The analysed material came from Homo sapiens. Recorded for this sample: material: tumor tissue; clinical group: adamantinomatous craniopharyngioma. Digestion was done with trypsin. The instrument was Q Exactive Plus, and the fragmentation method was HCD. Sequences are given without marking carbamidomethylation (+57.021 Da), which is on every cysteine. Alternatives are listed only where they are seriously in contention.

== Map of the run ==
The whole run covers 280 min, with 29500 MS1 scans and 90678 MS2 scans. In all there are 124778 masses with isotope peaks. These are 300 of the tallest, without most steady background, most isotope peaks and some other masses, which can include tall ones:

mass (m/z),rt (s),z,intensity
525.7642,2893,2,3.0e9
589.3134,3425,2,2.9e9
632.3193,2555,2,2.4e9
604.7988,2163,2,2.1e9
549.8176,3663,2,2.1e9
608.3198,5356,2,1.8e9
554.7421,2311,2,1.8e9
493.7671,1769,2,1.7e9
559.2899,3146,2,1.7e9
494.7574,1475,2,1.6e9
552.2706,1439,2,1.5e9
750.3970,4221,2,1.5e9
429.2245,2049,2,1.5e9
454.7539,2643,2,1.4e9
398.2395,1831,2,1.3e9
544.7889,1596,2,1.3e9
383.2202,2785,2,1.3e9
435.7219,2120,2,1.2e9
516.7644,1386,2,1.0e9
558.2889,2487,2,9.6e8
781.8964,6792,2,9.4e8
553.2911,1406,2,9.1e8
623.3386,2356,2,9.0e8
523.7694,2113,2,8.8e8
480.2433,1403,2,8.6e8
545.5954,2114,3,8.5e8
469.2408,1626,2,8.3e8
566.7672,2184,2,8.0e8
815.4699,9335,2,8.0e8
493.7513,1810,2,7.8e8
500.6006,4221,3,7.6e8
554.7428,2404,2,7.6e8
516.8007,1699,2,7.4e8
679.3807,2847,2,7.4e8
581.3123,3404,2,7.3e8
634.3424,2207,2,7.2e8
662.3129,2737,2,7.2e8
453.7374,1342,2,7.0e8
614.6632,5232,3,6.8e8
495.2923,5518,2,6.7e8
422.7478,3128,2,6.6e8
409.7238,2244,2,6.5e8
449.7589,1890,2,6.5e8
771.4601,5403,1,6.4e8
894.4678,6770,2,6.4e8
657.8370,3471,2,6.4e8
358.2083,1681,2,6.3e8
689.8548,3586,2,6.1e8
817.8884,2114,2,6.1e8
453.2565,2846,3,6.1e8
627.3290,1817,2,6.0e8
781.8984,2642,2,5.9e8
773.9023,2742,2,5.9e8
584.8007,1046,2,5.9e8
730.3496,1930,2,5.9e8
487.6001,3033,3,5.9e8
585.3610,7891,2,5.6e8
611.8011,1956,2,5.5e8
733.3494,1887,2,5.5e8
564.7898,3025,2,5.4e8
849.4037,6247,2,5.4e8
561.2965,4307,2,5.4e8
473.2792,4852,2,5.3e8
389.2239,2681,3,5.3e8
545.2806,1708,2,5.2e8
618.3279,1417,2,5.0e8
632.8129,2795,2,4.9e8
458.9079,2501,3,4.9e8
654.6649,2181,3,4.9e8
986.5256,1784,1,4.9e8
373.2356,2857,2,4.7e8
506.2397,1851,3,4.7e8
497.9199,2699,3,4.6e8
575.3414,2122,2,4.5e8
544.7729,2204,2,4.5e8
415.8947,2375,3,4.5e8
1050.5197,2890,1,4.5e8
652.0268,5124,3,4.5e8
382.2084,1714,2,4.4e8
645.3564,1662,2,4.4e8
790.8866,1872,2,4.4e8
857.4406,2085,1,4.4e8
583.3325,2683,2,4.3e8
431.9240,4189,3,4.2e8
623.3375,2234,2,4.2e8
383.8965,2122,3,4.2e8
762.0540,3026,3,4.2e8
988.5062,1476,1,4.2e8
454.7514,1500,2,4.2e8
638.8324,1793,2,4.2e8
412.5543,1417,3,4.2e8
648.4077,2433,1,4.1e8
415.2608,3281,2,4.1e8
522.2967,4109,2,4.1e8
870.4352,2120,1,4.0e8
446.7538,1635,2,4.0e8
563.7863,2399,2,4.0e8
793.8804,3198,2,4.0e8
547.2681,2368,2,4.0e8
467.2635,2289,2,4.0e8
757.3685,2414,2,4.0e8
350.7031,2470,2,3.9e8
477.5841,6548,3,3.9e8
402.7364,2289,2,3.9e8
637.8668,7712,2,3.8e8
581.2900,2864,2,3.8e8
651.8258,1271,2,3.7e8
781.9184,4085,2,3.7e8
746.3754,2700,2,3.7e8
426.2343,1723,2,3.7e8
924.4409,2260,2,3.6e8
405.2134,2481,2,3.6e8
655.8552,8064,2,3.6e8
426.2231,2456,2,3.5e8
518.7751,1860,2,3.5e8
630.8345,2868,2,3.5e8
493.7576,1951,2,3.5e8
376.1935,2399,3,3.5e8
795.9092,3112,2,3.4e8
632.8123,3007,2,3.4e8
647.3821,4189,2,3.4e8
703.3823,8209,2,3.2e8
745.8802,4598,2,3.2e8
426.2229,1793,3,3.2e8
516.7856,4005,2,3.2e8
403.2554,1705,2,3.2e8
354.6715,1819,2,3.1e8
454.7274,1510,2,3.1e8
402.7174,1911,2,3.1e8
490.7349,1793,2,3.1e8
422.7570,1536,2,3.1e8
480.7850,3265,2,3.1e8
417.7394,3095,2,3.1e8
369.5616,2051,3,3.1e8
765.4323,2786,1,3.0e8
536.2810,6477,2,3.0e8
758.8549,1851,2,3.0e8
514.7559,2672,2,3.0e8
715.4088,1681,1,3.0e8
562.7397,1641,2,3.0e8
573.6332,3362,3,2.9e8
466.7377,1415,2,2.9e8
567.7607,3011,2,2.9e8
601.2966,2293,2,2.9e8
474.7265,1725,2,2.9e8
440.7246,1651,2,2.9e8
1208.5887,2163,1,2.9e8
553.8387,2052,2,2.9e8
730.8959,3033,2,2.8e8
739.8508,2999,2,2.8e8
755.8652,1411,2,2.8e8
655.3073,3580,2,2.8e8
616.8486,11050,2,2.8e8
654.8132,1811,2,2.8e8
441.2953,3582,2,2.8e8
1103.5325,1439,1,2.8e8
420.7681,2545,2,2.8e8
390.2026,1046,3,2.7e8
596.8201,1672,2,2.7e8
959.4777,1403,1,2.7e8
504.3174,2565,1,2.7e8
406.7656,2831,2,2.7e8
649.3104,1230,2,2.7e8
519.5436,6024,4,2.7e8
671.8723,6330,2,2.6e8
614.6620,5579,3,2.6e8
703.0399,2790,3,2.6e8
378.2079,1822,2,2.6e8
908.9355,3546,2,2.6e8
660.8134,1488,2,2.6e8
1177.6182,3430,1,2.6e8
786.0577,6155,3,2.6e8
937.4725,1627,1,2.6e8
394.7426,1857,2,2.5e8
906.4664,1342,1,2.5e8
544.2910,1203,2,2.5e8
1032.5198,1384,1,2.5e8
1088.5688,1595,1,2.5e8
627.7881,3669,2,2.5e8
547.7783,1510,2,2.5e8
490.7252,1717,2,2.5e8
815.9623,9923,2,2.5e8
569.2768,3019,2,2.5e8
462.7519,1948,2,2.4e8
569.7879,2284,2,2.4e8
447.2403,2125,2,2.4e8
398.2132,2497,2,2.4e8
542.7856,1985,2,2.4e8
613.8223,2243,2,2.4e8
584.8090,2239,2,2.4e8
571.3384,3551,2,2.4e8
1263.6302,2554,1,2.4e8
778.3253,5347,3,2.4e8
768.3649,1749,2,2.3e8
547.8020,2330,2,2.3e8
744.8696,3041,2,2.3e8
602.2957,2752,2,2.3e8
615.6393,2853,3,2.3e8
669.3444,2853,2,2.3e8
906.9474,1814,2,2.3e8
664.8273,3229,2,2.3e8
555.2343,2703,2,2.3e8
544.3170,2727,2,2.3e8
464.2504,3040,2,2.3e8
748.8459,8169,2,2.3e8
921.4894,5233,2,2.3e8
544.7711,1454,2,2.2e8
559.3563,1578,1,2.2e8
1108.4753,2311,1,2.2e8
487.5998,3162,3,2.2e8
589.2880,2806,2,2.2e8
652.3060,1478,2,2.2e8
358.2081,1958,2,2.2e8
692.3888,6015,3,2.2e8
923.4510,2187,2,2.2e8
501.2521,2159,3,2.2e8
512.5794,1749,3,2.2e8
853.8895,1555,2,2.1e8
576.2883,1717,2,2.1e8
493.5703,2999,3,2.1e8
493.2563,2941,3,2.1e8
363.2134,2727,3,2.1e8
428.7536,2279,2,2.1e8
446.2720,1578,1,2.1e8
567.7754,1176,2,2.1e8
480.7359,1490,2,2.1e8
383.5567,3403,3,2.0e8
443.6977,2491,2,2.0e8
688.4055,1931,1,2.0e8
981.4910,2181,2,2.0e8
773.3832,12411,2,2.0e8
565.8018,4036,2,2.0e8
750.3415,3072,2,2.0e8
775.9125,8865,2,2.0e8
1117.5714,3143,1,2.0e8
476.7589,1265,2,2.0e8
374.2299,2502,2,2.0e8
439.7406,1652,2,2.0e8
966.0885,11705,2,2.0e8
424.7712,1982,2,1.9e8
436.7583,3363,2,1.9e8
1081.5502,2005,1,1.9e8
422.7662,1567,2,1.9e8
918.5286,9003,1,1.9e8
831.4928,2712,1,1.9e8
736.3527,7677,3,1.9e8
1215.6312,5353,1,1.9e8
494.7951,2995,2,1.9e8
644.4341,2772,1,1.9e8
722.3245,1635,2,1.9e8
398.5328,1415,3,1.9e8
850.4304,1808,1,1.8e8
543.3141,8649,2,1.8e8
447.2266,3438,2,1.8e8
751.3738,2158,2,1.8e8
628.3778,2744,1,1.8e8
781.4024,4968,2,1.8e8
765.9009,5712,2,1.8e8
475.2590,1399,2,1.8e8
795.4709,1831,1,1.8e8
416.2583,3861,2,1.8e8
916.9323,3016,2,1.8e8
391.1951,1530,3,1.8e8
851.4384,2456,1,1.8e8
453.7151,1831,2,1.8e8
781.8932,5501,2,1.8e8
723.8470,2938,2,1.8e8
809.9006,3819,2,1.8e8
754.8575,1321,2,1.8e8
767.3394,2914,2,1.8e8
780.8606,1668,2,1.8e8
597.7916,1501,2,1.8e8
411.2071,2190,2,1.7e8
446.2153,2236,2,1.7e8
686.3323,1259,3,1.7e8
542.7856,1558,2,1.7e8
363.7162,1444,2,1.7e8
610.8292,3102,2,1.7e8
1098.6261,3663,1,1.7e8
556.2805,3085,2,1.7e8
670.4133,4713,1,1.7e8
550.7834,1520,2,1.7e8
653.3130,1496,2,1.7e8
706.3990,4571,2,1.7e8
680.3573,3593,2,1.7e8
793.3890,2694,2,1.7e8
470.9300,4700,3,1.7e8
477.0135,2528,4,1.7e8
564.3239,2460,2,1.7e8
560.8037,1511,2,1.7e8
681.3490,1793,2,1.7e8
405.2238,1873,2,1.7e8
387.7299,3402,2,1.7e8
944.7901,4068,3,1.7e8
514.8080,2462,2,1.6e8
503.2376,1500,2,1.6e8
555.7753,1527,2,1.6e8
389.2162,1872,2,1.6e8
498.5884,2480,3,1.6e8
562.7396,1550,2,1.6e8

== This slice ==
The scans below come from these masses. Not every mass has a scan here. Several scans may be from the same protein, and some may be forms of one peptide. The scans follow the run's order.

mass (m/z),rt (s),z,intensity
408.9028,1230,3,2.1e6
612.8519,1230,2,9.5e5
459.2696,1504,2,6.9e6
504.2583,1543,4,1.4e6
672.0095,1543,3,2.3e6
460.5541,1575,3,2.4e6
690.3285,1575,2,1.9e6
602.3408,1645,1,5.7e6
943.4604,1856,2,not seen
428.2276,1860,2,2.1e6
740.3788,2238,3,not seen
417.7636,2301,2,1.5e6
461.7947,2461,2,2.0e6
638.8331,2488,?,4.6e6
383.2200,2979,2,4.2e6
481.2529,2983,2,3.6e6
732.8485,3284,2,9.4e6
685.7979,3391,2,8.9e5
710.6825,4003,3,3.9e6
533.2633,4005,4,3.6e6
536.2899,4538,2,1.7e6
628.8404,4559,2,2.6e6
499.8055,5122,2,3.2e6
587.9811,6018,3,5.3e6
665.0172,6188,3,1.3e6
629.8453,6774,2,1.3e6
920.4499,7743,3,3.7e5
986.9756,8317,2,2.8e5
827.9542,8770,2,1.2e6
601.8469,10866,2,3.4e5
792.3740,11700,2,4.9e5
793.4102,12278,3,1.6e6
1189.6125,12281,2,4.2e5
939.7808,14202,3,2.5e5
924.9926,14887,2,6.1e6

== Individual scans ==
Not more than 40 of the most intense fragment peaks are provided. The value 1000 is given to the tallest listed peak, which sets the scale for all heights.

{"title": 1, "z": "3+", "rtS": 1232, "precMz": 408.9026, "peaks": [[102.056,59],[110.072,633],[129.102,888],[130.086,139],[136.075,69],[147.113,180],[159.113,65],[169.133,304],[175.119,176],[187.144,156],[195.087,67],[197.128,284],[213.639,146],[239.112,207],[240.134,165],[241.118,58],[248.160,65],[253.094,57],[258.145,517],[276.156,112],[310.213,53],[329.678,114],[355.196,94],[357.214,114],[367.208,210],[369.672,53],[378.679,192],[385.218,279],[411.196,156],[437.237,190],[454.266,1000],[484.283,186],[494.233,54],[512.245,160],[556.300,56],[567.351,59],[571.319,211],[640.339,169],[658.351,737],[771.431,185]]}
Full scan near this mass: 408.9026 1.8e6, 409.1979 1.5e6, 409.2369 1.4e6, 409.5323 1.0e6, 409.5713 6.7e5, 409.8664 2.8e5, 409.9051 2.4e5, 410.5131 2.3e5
Ion assignments:
| m/z | ion |
|---|---|
| 454.266 | b4 |
| 129.102 | y1-H2O |
| 658.351 | y6 |
| 110.072 | immonium H |
| 258.145 | b2 |
| 169.133 | PV-CO internal |
| 197.128 | PV internal |
| 385.218 | y3 |
| 571.319 | y5 |
| 367.208 | y3-H2O |
| 239.112 | HT internal |
| 437.237 | b4-NH3 |
| 484.283 | y4 |
| 771.431 | y7 |
| 147.113 | y1 |
| 640.339 | y6-H2O |
| 240.134 | b2-H2O |
| 411.196 | SSVH internal |
| 130.086 | y1-NH3 |
| 329.678 | y6++ |
| 355.196 | b3 |
| 248.160 | y2 |
| 102.056 | immonium E |
| 567.351 | b5 |
| 241.118 | b2-NH3 |
| 310.213 | PVI internal |
Assignment: KEPVISSVHTK
Conf.: firm, 99%
From: P2X purinoceptor 7 (P2RX7, Q99572)

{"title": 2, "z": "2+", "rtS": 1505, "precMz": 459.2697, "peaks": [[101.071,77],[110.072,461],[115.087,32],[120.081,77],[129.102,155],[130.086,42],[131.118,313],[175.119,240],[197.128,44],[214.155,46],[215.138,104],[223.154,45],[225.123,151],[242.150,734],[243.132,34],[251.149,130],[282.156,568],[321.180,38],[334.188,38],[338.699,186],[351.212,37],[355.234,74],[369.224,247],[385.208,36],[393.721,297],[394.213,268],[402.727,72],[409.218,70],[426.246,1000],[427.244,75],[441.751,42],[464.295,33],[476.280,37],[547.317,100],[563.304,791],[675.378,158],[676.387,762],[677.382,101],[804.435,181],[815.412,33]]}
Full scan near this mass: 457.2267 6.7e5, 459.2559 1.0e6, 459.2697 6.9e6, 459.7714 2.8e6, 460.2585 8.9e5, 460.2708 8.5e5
Ion assignments:
| m/z | ion |
|---|---|
| 426.246 | y4 |
| 563.304 | y5 |
| 676.387 | y6 |
| 242.150 | b2 |
| 282.156 | y5++ |
| 110.072 | immonium H |
| 394.213 | y7-NH3++ |
| 369.224 | y3 |
| 175.119 | y1 |
| 338.699 | y6++ |
| 225.123 | b2-NH3 |
| 251.149 | LH internal |
| 101.071 | immonium Q |
| 355.234 | b3 |
| 402.727 | y7++ |
| 409.218 | y4-NH3 |
| 214.155 | a2 |
| 223.154 | LH-CO internal |
| 351.212 | y3-H2O |
Assignment: IQLHGPPR
Conf.: firm, 99%
From: Basigin (BSG, P35613)

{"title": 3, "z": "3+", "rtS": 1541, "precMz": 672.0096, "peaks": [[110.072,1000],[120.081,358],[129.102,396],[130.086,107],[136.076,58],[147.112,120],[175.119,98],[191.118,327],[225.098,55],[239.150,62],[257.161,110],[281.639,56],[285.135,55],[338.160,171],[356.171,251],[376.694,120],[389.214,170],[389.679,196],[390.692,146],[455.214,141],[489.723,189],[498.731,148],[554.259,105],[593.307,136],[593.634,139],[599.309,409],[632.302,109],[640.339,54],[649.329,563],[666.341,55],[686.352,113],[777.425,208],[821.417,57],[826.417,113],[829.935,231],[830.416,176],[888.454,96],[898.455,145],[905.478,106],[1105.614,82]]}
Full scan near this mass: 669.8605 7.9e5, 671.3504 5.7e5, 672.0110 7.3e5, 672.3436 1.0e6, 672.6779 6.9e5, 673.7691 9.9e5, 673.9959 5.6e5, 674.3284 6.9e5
Ion assignments:
| m/z | ion |
|---|---|
| 110.072 | immonium H |
| 649.329 | y5 |
| 599.309 | y15+++ |
| 129.102 | y1-H2O |
| 120.081 | immonium F |
| 191.118 | a2 |
| 356.171 | b3 |
| 829.935 | y14++ |
| 777.425 | y6 |
| 489.723 | b9-H2O++ |
| 338.160 | b3-H2O |
| 389.214 | y3 |
| 498.731 | b9++ |
| 390.692 | b7++ |
| 898.455 | y15++ |
| 455.214 | b8++ |
| 147.112 | y1 |
| 686.352 | y11++ |
| 257.161 | y2-H2O |
| 632.302 | y5-NH3 |
| 130.086 | y1-NH3 |
| 905.478 | y7 |
| 888.454 | y7-NH3 |
| 136.076 | immonium Y |
| 821.417 | y14-NH3++ |
| 285.135 | FH internal |
| 225.098 | HS internal |
Assignment: AFHSSLHESIQKPYNQK
Conf.: firm, 99%
From: Plasma membrane calcium-transporting ATPase 4 (ATP2B4, P23634)

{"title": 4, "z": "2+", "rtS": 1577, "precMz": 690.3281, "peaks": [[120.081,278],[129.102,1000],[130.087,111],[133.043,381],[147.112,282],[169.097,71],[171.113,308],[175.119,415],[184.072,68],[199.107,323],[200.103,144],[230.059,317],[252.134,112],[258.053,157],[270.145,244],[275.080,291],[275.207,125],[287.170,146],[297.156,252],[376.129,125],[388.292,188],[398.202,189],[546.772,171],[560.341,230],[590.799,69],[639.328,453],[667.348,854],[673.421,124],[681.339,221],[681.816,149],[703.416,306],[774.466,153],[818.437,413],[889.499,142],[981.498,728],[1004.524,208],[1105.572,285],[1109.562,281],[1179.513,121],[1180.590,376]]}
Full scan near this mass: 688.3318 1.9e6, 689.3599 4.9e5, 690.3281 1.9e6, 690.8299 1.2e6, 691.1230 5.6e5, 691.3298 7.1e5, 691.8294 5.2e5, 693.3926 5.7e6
Ion assignments:
| m/z | ion |
|---|---|
| 129.102 | y1-H2O |
| 133.043 | a1 |
| 275.080 | b2 |
| 1105.572 | y10 |
| 147.112 | y1 |
| 560.341 | y5 |
| 1004.524 | y9 |
| 388.292 | y3 |
| 258.053 | b2-NH3 |
| 774.466 | y7 |
| 681.816 | parent-NH3++ |
| 889.499 | y8 |
| 275.207 | y2 |
| 376.129 | b3 |
| 673.421 | y6 |
| 130.087 | y1-NH3 |
Assignment: CNTDDTIGDLKK
Conf.: firm, 99%
From: Ubiquitin-like protein 5 (UBL5, Q9BZL1)

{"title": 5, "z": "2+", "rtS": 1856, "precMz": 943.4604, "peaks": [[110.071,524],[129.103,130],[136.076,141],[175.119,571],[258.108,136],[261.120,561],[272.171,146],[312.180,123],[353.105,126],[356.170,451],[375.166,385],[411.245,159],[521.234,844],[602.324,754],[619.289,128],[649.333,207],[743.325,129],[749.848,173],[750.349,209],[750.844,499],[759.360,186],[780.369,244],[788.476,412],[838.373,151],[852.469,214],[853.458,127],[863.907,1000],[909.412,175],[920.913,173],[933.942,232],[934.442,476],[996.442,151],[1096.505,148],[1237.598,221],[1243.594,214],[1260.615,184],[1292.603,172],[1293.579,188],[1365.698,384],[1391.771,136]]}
Against scan 3, the neutral mass is about 128.10 Da lighter. Shared peaks include scan 3's b3. Moved by the same mass: that scan's y3 to 261.120 (y2 here), y5 to 521.234 (y4 here), y6 to 649.333 (y5 here).
Ion assignments:
| m/z | ion |
|---|---|
| 521.234 | y4 |
| 261.120 | y2 |
| 110.071 | immonium H |
| 934.442 | parent-H2O++ |
| 356.170 | b3 |
| 375.166 | PYN internal |
| 1365.698 | b12 |
| 780.369 | b7 |
| 1237.598 | b11 |
| 1243.594 | y10 |
| 649.333 | y5 |
| 909.412 | b8 |
| 996.442 | b9 |
| 136.076 | immonium Y |
Assignment: AFHSSLHESIQKPYNQ
Conf.: firm, 99%
From: Plasma membrane calcium-transporting ATPase 4 (ATP2B4, P23634)

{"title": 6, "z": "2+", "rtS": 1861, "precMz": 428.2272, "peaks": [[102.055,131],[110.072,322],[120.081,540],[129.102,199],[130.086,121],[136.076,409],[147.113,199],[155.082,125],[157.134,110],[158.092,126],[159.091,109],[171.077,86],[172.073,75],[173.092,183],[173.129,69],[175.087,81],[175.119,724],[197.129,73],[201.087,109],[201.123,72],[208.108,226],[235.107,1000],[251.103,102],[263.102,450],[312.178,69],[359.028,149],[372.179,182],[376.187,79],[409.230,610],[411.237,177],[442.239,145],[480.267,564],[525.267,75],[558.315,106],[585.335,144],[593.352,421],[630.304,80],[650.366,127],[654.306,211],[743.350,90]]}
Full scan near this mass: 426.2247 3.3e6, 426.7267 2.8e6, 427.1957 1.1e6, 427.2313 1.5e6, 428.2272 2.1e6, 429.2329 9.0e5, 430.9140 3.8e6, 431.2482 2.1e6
Ion assignments:
| m/z | ion |
|---|---|
| 235.107 | a2 |
| 175.119 | y1 |
| 409.230 | y3 |
| 480.267 | y4 |
| 120.081 | immonium F |
| 263.102 | b2 |
| 593.352 | y5 |
| 110.072 | immonium H |
| 158.092 | y1-NH3 |
| 376.187 | b3 |
| 312.178 | y2 |
Assignment: DFLAPHR
Conf.: firm, 99%
From: DALR anticodon-binding domain-containing protein 3 (DALRD3, Q5D0E6)

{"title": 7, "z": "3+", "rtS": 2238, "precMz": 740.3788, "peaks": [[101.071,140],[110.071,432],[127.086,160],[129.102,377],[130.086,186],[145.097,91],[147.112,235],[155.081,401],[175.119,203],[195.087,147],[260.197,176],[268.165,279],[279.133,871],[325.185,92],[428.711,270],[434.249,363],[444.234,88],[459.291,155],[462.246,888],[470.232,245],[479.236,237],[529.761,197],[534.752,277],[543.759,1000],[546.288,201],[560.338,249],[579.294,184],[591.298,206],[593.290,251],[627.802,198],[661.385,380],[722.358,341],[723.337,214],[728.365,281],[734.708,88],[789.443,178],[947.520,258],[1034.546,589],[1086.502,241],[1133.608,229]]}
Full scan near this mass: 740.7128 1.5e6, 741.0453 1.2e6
Ion assignments:
| m/z | ion |
|---|---|
| 543.759 | b9++ |
| 1034.546 | y10 |
| 110.071 | immonium H |
| 155.081 | b2 |
| 661.385 | y6 |
| 129.102 | y1-H2O |
| 728.365 | b6 |
| 268.165 | b3 |
| 534.752 | b9-H2O++ |
| 428.711 | b7++ |
| 947.520 | y9 |
| 593.290 | b10++ |
| 560.338 | y5 |
| 470.232 | b8-H2O++ |
| 1086.502 | b9 |
| 479.236 | b8++ |
| 147.112 | y1 |
| 1133.608 | y11 |
| 591.298 | b5 |
| 627.802 | b11-H2O++ |
| 130.086 | y1-NH3 |
| 789.443 | y7 |
| 260.197 | y2 |
| 127.086 | a2 |
| 459.291 | y4 |
| 101.071 | immonium Q |
| 734.708 | parent-NH3+++ |
Assignment: PGLWHHQTEVSGTQTTAQLK
Conf.: firm, 99%
From: Neuronal cell adhesion molecule (NRCAM, Q92823)

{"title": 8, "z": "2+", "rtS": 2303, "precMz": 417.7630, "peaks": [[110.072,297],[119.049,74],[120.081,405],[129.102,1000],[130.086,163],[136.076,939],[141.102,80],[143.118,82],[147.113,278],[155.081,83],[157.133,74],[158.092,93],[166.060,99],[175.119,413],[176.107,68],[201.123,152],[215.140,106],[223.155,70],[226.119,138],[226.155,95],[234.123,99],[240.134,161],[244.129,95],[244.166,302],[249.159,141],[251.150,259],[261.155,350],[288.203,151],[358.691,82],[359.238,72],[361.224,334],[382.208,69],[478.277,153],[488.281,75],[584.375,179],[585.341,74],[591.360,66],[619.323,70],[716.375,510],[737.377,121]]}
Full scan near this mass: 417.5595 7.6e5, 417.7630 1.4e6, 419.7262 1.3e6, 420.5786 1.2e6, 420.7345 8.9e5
Ion assignments:
| m/z | ion |
|---|---|
| 129.102 | y1-H2O |
| 361.224 | y6++ |
| 244.166 | y2 |
| 110.072 | immonium H |
| 147.113 | y1 |
| 251.150 | b2 |
| 584.375 | y5 |
| 130.086 | y1-NH3 |
| 478.277 | b4 |
| 226.155 | y2-H2O |
| 223.155 | a2 |
| 591.360 | b5 |
Assignment: LHLNLPK
Conf.: firm, 99%
From: PIH1 domain-containing protein 2 (PIH1D2, Q8WWB5)

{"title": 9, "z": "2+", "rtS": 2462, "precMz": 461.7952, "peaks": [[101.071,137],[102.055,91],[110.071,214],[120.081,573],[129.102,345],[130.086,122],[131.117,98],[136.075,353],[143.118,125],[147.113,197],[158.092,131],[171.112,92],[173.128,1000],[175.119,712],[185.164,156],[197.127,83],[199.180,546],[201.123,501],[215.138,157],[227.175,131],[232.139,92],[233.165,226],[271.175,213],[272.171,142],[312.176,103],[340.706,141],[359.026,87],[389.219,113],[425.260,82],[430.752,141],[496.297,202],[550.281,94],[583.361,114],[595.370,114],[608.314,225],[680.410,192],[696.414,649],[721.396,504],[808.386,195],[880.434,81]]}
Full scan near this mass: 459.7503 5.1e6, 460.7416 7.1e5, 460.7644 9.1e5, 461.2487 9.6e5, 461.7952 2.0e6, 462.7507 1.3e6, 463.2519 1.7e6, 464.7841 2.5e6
Ion assignments:
| m/z | ion |
|---|---|
| 175.119 | y1 |
| 696.414 | y6 |
| 199.180 | a2 |
| 110.071 | immonium H |
| 496.297 | y4 |
| 158.092 | y1-NH3 |
| 227.175 | b2 |
| 595.370 | y5 |
| 312.176 | y2 |
| 425.260 | y3 |
Assignment: LITVALHR
Conf.: firm, 99%
From: eEF1A lysine and N-terminal methyltransferase (METTL13, Q8N6R0)

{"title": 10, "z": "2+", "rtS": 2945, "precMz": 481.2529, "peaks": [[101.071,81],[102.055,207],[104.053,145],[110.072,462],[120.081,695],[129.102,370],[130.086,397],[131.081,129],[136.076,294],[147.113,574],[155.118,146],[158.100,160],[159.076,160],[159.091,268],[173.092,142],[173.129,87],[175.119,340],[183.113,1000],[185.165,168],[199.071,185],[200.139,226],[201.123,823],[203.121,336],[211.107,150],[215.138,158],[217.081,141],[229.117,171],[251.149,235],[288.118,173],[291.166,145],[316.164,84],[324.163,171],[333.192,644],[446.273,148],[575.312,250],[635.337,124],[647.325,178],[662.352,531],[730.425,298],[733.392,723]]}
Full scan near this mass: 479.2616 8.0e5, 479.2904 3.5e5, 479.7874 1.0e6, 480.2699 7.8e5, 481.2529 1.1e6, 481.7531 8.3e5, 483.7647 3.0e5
Ion assignments:
| m/z | ion |
|---|---|
| 201.123 | a2 |
| 733.392 | y6 |
| 333.192 | y2 |
| 147.113 | y1 |
| 662.352 | y5 |
| 130.086 | y1-NH3 |
| 129.102 | y1-H2O |
| 159.091 | immonium W |
| 575.312 | y4 |
| 102.055 | a1 |
| 199.071 | SE-H2O internal |
| 288.118 | ASE internal |
| 229.117 | b2 |
| 159.076 | AS internal |
| 211.107 | b2-H2O |
| 446.273 | y3 |
| 217.081 | SE internal |
| 131.081 | AS-CO internal |
| 316.164 | y2-NH3 |
Assignment: EVASEIWK
Conf.: firm, 99%
From: Neural cell adhesion molecule 2 (NCAM2, O15394)

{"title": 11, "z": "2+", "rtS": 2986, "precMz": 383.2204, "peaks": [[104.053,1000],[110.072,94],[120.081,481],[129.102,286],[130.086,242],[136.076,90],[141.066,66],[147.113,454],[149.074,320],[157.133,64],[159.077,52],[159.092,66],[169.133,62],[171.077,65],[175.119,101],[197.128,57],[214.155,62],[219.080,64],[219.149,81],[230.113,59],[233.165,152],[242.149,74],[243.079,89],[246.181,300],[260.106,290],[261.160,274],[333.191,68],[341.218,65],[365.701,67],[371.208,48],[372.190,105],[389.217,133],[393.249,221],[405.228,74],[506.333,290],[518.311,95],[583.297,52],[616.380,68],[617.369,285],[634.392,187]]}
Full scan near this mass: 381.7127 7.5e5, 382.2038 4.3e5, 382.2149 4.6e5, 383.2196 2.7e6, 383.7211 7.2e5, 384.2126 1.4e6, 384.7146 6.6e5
Ion assignments: nothing assigned
Assignment: unknown

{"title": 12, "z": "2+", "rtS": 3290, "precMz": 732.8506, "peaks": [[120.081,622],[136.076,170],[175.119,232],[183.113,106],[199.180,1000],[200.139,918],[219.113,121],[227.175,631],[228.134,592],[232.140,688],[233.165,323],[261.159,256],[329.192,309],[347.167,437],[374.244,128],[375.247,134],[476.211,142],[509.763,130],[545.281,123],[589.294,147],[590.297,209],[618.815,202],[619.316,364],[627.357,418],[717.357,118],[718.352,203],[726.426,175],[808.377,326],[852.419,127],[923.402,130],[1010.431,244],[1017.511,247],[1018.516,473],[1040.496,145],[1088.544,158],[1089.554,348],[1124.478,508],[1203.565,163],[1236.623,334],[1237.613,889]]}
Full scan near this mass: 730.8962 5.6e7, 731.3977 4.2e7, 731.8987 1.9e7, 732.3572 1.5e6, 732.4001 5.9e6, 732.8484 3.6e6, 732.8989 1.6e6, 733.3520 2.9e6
Ion assignments:
| m/z | ion |
|---|---|
| 200.139 | a2 |
| 228.134 | b2 |
| 1124.478 | y10 |
| 808.377 | y7 |
| 1010.431 | y9 |
| 175.119 | y1 |
| 136.076 | immonium Y |
| 923.402 | y8 |
Assignment: NIINSDGGPYVCR
Conf.: firm, 99%
From: Neural cell adhesion molecule 2 (NCAM2, O15394)

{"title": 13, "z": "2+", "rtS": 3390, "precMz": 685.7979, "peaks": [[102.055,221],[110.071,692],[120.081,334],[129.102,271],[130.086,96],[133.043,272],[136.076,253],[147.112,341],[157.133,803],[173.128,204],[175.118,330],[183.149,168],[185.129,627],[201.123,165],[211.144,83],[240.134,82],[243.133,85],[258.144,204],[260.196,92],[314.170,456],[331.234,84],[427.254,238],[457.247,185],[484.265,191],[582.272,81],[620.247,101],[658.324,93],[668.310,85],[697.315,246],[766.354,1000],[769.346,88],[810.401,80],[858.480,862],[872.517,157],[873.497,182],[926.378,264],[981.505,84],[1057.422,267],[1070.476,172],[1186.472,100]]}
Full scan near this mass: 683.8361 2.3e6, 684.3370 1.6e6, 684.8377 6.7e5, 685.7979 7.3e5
Ion assignments:
| m/z | ion |
|---|---|
| 766.354 | y6 |
| 157.133 | a2 |
| 185.129 | b2 |
| 314.170 | b3 |
| 147.112 | y1 |
| 120.081 | immonium F |
| 133.043 | immonium C(cam) |
| 129.102 | y1-H2O |
| 1057.422 | y8 |
| 926.378 | y7 |
| 102.055 | immonium E |
| 258.144 | y2-NH3 |
| 620.247 | PSCFQ internal |
| 1186.472 | y9 |
| 130.086 | y1-NH3 |
| 243.133 | LE internal |
| 582.272 | y4 |
Assignment: ALEMCPSCFQK
Conf.: firm, 99%
From: Tetratricopeptide repeat protein 1 (TTC1, Q99614)

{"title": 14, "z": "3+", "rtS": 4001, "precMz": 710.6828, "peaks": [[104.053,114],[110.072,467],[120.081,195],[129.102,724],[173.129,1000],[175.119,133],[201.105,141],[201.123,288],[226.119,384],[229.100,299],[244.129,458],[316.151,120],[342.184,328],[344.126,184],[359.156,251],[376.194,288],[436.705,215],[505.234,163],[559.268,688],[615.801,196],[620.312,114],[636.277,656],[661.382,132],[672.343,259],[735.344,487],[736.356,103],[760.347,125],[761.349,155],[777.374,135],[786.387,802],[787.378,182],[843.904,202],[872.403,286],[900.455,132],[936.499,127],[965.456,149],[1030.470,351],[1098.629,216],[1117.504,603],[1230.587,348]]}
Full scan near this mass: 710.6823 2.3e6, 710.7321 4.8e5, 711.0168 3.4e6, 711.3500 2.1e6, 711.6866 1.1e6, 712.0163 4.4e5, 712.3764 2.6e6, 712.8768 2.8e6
Ion assignments:
| m/z | ion |
|---|---|
| 173.129 | a2 |
| 786.387 | y15++ |
| 559.268 | b5 |
| 636.277 | y6 |
| 1117.504 | y11 |
| 735.344 | y7 |
| 110.072 | immonium H |
| 244.129 | DK internal |
| 1030.470 | y10 |
| 1230.587 | y12 |
| 342.184 | PML internal |
| 229.100 | PM internal |
| 201.123 | b2 |
| 376.194 | y4 |
| 872.403 | y8 |
| 672.343 | y13++ |
| 359.156 | DKD internal |
| 436.705 | y8++ |
| 843.904 | y16++ |
| 615.801 | y12++ |
| 344.126 | DPM internal |
| 505.234 | y5 |
| 965.456 | y18++ |
| 201.105 | PM-CO internal |
| 777.374 | y15-H2O++ |
| 175.119 | y1 |
| 900.455 | b8 |
| 316.151 | b3 |
| 104.053 | immonium M |
Assignment: SLDKDPMLLSGTHVMEGSGR
Conf.: firm, 99%
From: Plasma membrane calcium-transporting ATPase 4 (ATP2B4, P23634)

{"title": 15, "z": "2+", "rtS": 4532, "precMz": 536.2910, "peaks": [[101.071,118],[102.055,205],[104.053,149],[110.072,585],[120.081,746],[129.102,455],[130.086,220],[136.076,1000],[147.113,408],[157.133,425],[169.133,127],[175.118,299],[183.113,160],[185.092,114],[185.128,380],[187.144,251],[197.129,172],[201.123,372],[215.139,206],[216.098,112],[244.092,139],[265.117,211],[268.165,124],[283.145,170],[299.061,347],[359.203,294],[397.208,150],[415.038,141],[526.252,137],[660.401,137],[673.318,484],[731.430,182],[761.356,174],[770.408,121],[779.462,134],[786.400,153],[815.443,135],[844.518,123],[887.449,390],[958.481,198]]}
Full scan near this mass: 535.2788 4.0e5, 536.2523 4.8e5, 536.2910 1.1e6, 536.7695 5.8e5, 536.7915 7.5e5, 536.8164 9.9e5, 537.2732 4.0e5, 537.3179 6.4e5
Ion assignments:
| m/z | ion |
|---|---|
| 136.076 | immonium Y |
| 120.081 | immonium F |
| 673.318 | y5 |
| 129.102 | y1-H2O |
| 157.133 | a2 |
| 147.113 | y1 |
| 887.449 | y7 |
| 185.128 | b2 |
| 187.144 | TL-CO internal |
| 130.086 | y1-NH3 |
| 215.139 | TL internal |
| 102.055 | immonium E |
| 958.481 | y8 |
| 197.129 | TL-H2O internal |
| 786.400 | y6 |
| 397.208 | y3 |
| 526.252 | y4 |
| 268.165 | b3-H2O |
Assignment: LATLFESYK
Conf.: firm, 99%
From: DALR anticodon-binding domain-containing protein 3 (DALRD3, Q5D0E6)

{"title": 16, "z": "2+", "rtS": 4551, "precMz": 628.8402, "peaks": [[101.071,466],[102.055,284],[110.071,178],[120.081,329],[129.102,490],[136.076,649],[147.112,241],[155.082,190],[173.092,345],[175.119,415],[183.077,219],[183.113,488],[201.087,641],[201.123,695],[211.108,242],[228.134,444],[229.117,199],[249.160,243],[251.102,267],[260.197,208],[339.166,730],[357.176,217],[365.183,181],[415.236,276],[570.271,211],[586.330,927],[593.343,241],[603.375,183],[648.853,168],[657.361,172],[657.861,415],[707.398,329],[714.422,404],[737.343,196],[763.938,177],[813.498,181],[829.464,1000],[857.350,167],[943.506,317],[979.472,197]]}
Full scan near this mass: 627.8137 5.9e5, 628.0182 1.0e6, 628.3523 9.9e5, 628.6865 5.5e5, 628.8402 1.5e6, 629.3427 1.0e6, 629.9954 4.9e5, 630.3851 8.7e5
Ion assignments:
| m/z | ion |
|---|---|
| 829.464 | y7 |
| 201.087 | b2 |
| 129.102 | y1-H2O |
| 173.092 | a2 |
| 943.506 | y8 |
| 102.055 | a1 |
| 415.236 | y7++ |
| 147.112 | y1 |
| 183.077 | b2-H2O |
| 260.197 | y2 |
| 979.472 | b9-H2O |
| 737.343 | b7-H2O |
| 603.375 | y5 |
Assignment: EALNPETIEIK
Conf.: firm, 99%
From: Neural cell adhesion molecule 2 (NCAM2, O15394)

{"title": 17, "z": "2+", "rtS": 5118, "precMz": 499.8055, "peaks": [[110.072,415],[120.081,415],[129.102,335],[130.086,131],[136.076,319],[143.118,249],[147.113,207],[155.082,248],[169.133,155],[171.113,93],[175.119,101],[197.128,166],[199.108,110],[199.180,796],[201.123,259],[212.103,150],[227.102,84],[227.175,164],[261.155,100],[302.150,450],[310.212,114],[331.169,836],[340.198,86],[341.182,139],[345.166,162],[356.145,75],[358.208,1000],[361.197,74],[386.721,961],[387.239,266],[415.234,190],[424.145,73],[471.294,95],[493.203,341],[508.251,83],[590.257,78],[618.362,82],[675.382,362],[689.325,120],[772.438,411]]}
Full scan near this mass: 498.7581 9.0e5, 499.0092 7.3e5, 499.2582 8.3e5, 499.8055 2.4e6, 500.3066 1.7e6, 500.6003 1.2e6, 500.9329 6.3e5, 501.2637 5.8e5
Ion assignments:
| m/z | ion |
|---|---|
| 358.208 | y3 |
| 386.721 | y7++ |
| 199.180 | a2 |
| 302.150 | PGF internal |
| 120.081 | immonium F |
| 772.438 | y7 |
| 675.382 | y6 |
| 129.102 | y1-H2O |
| 155.082 | PG internal |
| 147.113 | y1 |
| 415.234 | IPGF internal |
| 227.175 | b2 |
| 212.103 | PN internal |
| 341.182 | y3-NH3 |
| 130.086 | y1-NH3 |
| 261.155 | y2 |
| 471.294 | y4 |
| 340.198 | y3-H2O |
| 618.362 | y5 |
Assignment: LIPGFIPNK
Conf.: firm, 99%
From: Serine/threonine-protein kinase 32A (STK32A, Q8WU08)

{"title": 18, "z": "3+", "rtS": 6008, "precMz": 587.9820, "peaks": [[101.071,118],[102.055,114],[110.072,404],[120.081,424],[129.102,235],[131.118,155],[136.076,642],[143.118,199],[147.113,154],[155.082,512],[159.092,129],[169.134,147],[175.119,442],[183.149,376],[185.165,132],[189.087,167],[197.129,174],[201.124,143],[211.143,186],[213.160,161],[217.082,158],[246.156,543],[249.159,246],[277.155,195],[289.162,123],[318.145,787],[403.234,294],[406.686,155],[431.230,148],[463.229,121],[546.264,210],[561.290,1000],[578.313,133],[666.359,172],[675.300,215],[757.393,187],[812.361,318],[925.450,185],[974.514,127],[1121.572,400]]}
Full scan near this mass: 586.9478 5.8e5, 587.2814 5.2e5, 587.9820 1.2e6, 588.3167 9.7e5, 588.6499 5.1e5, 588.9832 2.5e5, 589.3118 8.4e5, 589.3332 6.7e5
Ion assignments:
| m/z | ion |
|---|---|
| 561.290 | y10++ |
| 318.145 | b3 |
| 136.076 | immonium Y |
| 155.082 | b2 |
| 175.119 | y1 |
| 110.072 | immonium H |
| 1121.572 | y10 |
| 183.149 | IP-CO internal |
| 812.361 | y7 |
| 403.234 | a4 |
| 249.159 | YI-CO internal |
| 675.300 | y6 |
| 546.264 | y5 |
| 277.155 | YI internal |
| 211.143 | IP internal |
| 925.450 | y8 |
| 197.129 | PV internal |
| 666.359 | y12++ |
| 213.160 | VL internal |
| 406.686 | y7++ |
| 431.230 | b4 |
| 169.134 | PV-CO internal |
| 185.165 | VL-CO internal |
| 289.162 | y2 |
| 463.229 | y8++ |
| 102.055 | immonium E |
Assignment: PGYIPIPVLHEGAENR
Conf.: firm, 99%
From: BAG family molecular chaperone regulator 3 (BAG3, O95817)

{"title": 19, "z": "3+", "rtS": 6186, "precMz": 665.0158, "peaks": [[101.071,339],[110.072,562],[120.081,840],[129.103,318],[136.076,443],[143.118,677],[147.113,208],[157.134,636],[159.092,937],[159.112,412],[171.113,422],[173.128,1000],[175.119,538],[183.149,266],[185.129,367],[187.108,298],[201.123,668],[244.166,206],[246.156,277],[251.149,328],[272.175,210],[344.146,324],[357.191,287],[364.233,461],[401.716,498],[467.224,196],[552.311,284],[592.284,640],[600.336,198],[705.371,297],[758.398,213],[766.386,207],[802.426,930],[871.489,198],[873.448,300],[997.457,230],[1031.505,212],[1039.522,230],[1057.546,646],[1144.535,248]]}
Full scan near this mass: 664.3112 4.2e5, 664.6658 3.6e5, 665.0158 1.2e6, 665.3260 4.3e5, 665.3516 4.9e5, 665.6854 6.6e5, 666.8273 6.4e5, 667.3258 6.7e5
Ion assignments:
| m/z | ion |
|---|---|
| 173.128 | IS-CO internal |
| 159.092 | immonium W |
| 802.426 | y7 |
| 143.118 | a2 |
| 201.123 | IS internal |
| 1057.546 | y10 |
| 592.284 | y5 |
| 110.072 | immonium H |
| 175.119 | y1 |
| 401.716 | y7++ |
| 171.113 | b2 |
| 705.371 | y6 |
| 357.191 | b3 |
| 467.224 | ISHE internal |
Assignment: AVWLISHEPGTPLCGTVR
Conf.: good, 90%
From: AP-5 complex subunit mu-1 (AP5M1, Q9H0R1)

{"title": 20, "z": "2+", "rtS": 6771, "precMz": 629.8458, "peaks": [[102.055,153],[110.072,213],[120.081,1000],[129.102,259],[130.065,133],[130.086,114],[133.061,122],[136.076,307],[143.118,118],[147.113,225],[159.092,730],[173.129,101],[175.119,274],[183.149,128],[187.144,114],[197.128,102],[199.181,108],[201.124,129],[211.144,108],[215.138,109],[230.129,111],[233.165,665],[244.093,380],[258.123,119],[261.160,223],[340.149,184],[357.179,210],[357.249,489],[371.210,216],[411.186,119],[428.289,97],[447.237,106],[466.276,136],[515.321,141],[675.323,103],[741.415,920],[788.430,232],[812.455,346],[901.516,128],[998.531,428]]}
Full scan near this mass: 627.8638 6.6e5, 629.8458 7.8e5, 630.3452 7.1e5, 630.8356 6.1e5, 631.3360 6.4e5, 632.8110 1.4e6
Ion assignments:
| m/z | ion |
|---|---|
| 120.081 | immonium F |
| 741.415 | y7 |
| 159.092 | immonium W |
| 233.165 | a2 |
| 357.249 | y3 |
| 998.531 | y9 |
| 812.455 | y8 |
| 129.102 | y1-H2O |
| 147.113 | y1 |
| 261.160 | b2 |
| 371.210 | y7++ |
| 102.055 | immonium E |
| 515.321 | y5 |
| 183.149 | PL-CO internal |
| 258.123 | WA internal |
| 130.086 | y1-NH3 |
| 230.129 | WA-CO internal |
| 211.144 | PL internal |
| 447.237 | b3 |
| 428.289 | y4 |
Assignment: IFWAPESAPLK
Conf.: firm, 99%
From: Cofilin-1 (CFL1, P23528) (or a close relative)

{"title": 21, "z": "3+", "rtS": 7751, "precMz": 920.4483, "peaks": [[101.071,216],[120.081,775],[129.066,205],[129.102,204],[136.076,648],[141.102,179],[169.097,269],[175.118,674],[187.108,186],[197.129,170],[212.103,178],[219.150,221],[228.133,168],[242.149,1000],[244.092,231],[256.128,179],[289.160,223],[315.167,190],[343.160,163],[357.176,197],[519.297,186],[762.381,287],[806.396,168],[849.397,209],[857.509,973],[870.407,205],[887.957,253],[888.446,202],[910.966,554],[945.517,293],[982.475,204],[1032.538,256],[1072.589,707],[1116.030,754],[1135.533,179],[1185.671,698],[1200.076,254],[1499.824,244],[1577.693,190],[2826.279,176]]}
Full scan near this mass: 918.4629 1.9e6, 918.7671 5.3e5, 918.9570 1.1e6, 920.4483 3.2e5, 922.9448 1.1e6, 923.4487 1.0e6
Ion assignments:
| m/z | ion |
|---|---|
| 1116.030 | y19++ |
| 175.118 | y1 |
| 136.076 | immonium Y |
| 169.097 | b2-H2O |
| 1200.076 | y21++ |
| 289.160 | y2 |
| 982.475 | y16++ |
| 888.446 | y8-NH3 |
| 1577.693 | y13 |
| 187.108 | b2 |
| 256.128 | b3-H2O |
| 806.396 | y7 |
| 343.160 | b4-H2O |
Assignment: VSSSPAPAVSWLYHNEEVTTISDNR
Conf.: good, 90%
From: Neural cell adhesion molecule 2 (NCAM2, O15394)

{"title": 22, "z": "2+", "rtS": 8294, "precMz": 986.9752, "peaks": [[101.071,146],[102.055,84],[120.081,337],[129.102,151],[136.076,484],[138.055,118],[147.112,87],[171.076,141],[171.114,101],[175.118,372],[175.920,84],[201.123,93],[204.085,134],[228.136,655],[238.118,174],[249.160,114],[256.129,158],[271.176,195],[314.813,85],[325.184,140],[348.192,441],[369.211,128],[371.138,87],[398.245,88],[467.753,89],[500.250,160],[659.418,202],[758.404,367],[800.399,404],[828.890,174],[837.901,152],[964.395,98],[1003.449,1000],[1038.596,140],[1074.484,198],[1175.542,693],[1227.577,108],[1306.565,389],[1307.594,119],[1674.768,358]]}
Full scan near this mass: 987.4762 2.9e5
Ion assignments:
| m/z | ion |
|---|---|
| 1003.449 | y7 |
| 1175.542 | y9 |
| 228.136 | b3 |
| 136.076 | immonium Y |
| 1306.565 | y10 |
| 175.118 | y1 |
| 1674.768 | y14 |
| 120.081 | immonium F |
| 1074.484 | y8 |
| 828.890 | y14-H2O++ |
| 238.118 | PGT-H2O internal |
| 500.250 | PGTLM internal |
| 256.129 | PGT internal |
| 837.901 | y14++ |
| 369.211 | PGTL internal |
| 171.114 | b2 |
| 102.055 | immonium E |
Assignment: VAGAPGTLMTAPEYYEFR
Conf.: good, 90%
From: DALR anticodon-binding domain-containing protein 3 (DALRD3, Q5D0E6)

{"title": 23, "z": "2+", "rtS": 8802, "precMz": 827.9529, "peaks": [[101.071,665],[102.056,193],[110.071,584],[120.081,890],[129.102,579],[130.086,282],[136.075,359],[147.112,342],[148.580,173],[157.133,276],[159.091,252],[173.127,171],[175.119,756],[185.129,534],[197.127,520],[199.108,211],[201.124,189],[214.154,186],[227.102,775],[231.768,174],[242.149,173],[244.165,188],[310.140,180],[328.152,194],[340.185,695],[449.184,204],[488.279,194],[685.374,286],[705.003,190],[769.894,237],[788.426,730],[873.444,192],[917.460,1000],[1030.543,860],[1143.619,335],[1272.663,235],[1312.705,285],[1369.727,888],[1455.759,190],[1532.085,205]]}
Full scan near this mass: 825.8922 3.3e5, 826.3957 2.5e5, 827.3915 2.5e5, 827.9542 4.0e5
Ion assignments:
| m/z | ion |
|---|---|
| 917.460 | y8 |
| 1369.727 | y12 |
| 1030.543 | y9 |
| 175.119 | y1 |
| 788.426 | y7 |
| 340.185 | PEL internal |
| 101.071 | immonium Q |
| 185.129 | b2 |
| 1143.619 | y10 |
| 685.374 | y12++ |
| 157.133 | a2 |
| 1272.663 | y11 |
| 488.279 | y4 |
| 102.056 | immonium E |
Assignment: LATPELLETAQALER
Conf.: firm, 99%
From: eEF1A lysine and N-terminal methyltransferase (METTL13, Q8N6R0)

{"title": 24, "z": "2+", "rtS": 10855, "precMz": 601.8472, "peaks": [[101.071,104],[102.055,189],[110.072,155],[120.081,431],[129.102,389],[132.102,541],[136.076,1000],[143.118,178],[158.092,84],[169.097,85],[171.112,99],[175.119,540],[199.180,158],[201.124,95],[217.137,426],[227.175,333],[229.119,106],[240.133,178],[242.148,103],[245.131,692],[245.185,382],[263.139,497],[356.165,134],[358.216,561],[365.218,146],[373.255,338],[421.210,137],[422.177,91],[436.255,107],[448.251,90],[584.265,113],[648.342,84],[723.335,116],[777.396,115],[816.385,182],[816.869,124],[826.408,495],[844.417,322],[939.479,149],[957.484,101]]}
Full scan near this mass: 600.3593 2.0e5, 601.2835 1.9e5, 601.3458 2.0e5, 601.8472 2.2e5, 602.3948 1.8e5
Ion assignments:
| m/z | ion |
|---|---|
| 136.076 | immonium Y |
| 132.102 | y1 |
| 826.408 | b9-H2O |
| 245.185 | y2 |
| 227.175 | y2-H2O |
| 844.417 | b9 |
| 240.133 | b3 |
| 365.218 | PAPV internal |
| 421.210 | VTYG internal |
| 436.255 | b5 |
| 169.097 | b2 |
Assignment: APAPVTYGSLLL with an M+1 precursor
Conf.: firm, 99%
From: AP-5 complex subunit mu-1 (AP5M1, Q9H0R1)

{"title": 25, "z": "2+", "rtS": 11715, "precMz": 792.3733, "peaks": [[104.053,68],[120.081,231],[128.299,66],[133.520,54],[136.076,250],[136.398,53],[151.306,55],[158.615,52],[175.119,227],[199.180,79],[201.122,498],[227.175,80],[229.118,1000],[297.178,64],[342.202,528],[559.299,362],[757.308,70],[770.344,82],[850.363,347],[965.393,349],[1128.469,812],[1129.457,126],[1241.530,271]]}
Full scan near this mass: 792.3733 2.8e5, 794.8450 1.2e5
Ion assignments: nothing assigned
Assignment: no confident match

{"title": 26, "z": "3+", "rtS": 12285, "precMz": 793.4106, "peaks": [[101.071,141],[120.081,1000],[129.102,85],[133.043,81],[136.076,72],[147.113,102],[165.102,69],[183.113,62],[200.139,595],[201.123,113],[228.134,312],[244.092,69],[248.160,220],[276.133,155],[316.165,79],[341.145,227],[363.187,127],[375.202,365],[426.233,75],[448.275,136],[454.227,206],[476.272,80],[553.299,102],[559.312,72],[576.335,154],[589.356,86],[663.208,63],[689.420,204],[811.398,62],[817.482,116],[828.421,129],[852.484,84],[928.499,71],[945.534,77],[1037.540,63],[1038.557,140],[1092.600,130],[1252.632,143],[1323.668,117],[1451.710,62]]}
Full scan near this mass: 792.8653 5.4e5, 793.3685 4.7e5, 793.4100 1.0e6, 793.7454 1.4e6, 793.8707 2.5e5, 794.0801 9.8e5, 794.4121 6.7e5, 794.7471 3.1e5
Ion assignments:
| m/z | ion |
|---|---|
| 120.081 | immonium F |
| 200.139 | a2 |
| 375.202 | b3 |
| 228.134 | b2 |
| 341.145 | PEN internal |
| 248.160 | y2 |
| 454.227 | PENL internal |
| 689.420 | y6 |
| 276.133 | FQ internal |
| 576.335 | y5 |
| 1252.632 | y10 |
| 101.071 | immonium Q |
| 448.275 | y4 |
| 1092.600 | y9 |
| 828.421 | b7 |
| 1323.668 | y11 |
| 817.482 | y7 |
| 201.123 | TV internal |
| 553.299 | PENLV internal |
| 147.113 | y1 |
| 129.102 | y1-H2O |
| 133.043 | immonium C(cam) |
| 945.534 | y8 |
| 559.312 | y5-NH3 |
| 928.499 | y8-NH3 |
| 244.092 | EN internal |
| 1037.540 | b9-H2O |
| 183.113 | TV-H2O internal |
| 811.398 | b7-NH3 |
Assignment: NLFPENLVQACFQQIQTVTK
Conf.: firm, 99%
From: Excitatory amino acid transporter 2 (SLC1A2, P43004)

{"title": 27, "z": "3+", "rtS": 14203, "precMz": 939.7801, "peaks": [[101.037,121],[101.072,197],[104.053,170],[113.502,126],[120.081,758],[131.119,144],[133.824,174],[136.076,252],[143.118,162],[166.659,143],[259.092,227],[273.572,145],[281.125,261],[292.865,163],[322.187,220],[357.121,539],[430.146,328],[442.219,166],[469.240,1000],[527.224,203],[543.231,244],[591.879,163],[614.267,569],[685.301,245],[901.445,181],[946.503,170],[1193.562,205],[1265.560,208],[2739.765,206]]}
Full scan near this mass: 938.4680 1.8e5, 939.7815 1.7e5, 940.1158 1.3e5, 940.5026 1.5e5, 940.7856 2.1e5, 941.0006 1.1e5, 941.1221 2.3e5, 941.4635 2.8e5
Ion assignments:
| m/z | ion |
|---|---|
| 120.081 | immonium F |
| 322.187 | y2 |
| 1193.562 | y10 |
| 901.445 | b8 |
| 946.503 | y8 |
| 442.219 | b8-H2O++ |
Assignment: HSTSDFLIGPCFFLSCPIGIEDFR with an M+2 precursor
Conf.: tentative, 60%
Competing matches: other (tentative, 40%)
From: Neuron navigator 1 (NAV1, Q8NEY1), if the peptide is right

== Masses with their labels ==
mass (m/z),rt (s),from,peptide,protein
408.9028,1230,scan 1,KEPVISSVHTK,P2RX7
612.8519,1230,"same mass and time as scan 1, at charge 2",KEPVISSVHTK,P2RX7
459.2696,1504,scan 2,IQLHGPPR,BSG
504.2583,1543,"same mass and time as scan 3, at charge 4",AFHSSLHESIQKPYNQK,ATP2B4
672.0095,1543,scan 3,AFHSSLHESIQKPYNQK,ATP2B4
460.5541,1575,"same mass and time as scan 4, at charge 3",CNTDDTIGDLKK,UBL5
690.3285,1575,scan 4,CNTDDTIGDLKK,UBL5
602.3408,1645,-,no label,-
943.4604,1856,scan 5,AFHSSLHESIQKPYNQ,ATP2B4
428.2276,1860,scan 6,DFLAPHR,DALRD3
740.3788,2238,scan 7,PGLWHHQTEVSGTQTTAQLK,NRCAM
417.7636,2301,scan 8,LHLNLPK,PIH1D2
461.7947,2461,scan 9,LITVALHR,METTL13
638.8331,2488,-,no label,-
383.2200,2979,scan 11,no label,-
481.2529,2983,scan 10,EVASEIWK,NCAM2
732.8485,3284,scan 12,NIINSDGGPYVCR,NCAM2
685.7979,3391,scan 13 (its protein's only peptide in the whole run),ALEMCPSCFQK,TTC1 (rests on one peptide)
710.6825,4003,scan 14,SLDKDPMLLSGTHVMEGSGR,ATP2B4
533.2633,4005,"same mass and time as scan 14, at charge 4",SLDKDPMLLSGTHVMEGSGR,ATP2B4
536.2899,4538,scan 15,LATLFESYK,DALRD3
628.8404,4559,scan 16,EALNPETIEIK,NCAM2
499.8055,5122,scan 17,LIPGFIPNK,STK32A
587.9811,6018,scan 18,PGYIPIPVLHEGAENR,BAG3
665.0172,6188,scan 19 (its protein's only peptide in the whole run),AVWLISHEPGTPLCGTVR,AP5M1 (rests on one peptide)
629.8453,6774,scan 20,IFWAPESAPLK,CFL1 (or a close relative)
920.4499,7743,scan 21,VSSSPAPAVSWLYHNEEVTTISDNR,NCAM2
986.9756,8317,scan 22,VAGAPGTLMTAPEYYEFR,DALRD3
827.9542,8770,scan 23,LATPELLETAQALER,METTL13
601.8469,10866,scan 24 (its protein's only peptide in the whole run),APAPVTYGSLLL with an M+1 precursor,AP5M1 (rests on one peptide)
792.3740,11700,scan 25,no label,-
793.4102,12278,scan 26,NLFPENLVQACFQQIQTVTK,SLC1A2
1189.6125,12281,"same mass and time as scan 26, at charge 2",NLFPENLVQACFQQIQTVTK,SLC1A2
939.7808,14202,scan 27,HSTSDFLIGPCFFLSCPIGIEDFR with an M+2 precursor (uncertain),"NAV1, if the peptide is right"
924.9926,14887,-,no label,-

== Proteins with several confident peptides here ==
- Scans 3, 5 and 14: 3 peptides of Plasma membrane calcium-transporting ATPase 4 (ATP2B4, P23634). These scans cover residues 249-268 and 1145-1161 of its 1241 residues.
- Scans 6, 15 and 22: 3 peptides of DALR anticodon-binding domain-containing protein 3 (DALRD3, Q5D0E6). These scans cover residues 39-45, 319-336 and 410-418 of its 543 residues.
- Scans 9 and 23: 2 peptides of eEF1A lysine and N-terminal methyltransferase (METTL13, Q8N6R0). These scans cover residues 333-340 and 660-674 of its 699 residues.
- Scans 10, 12, 16 and 21: 4 peptides of Neural cell adhesion molecule 2 (NCAM2, O15394). These scans cover residues 138-162, 270-282, 536-543 and 812-822 of its 837 residues.
- Scans 19 and 24: 2 peptides of AP-5 complex subunit mu-1 (AP5M1, Q9H0R1). These scans cover residues 5-22 and 479-490 of its 490 residues.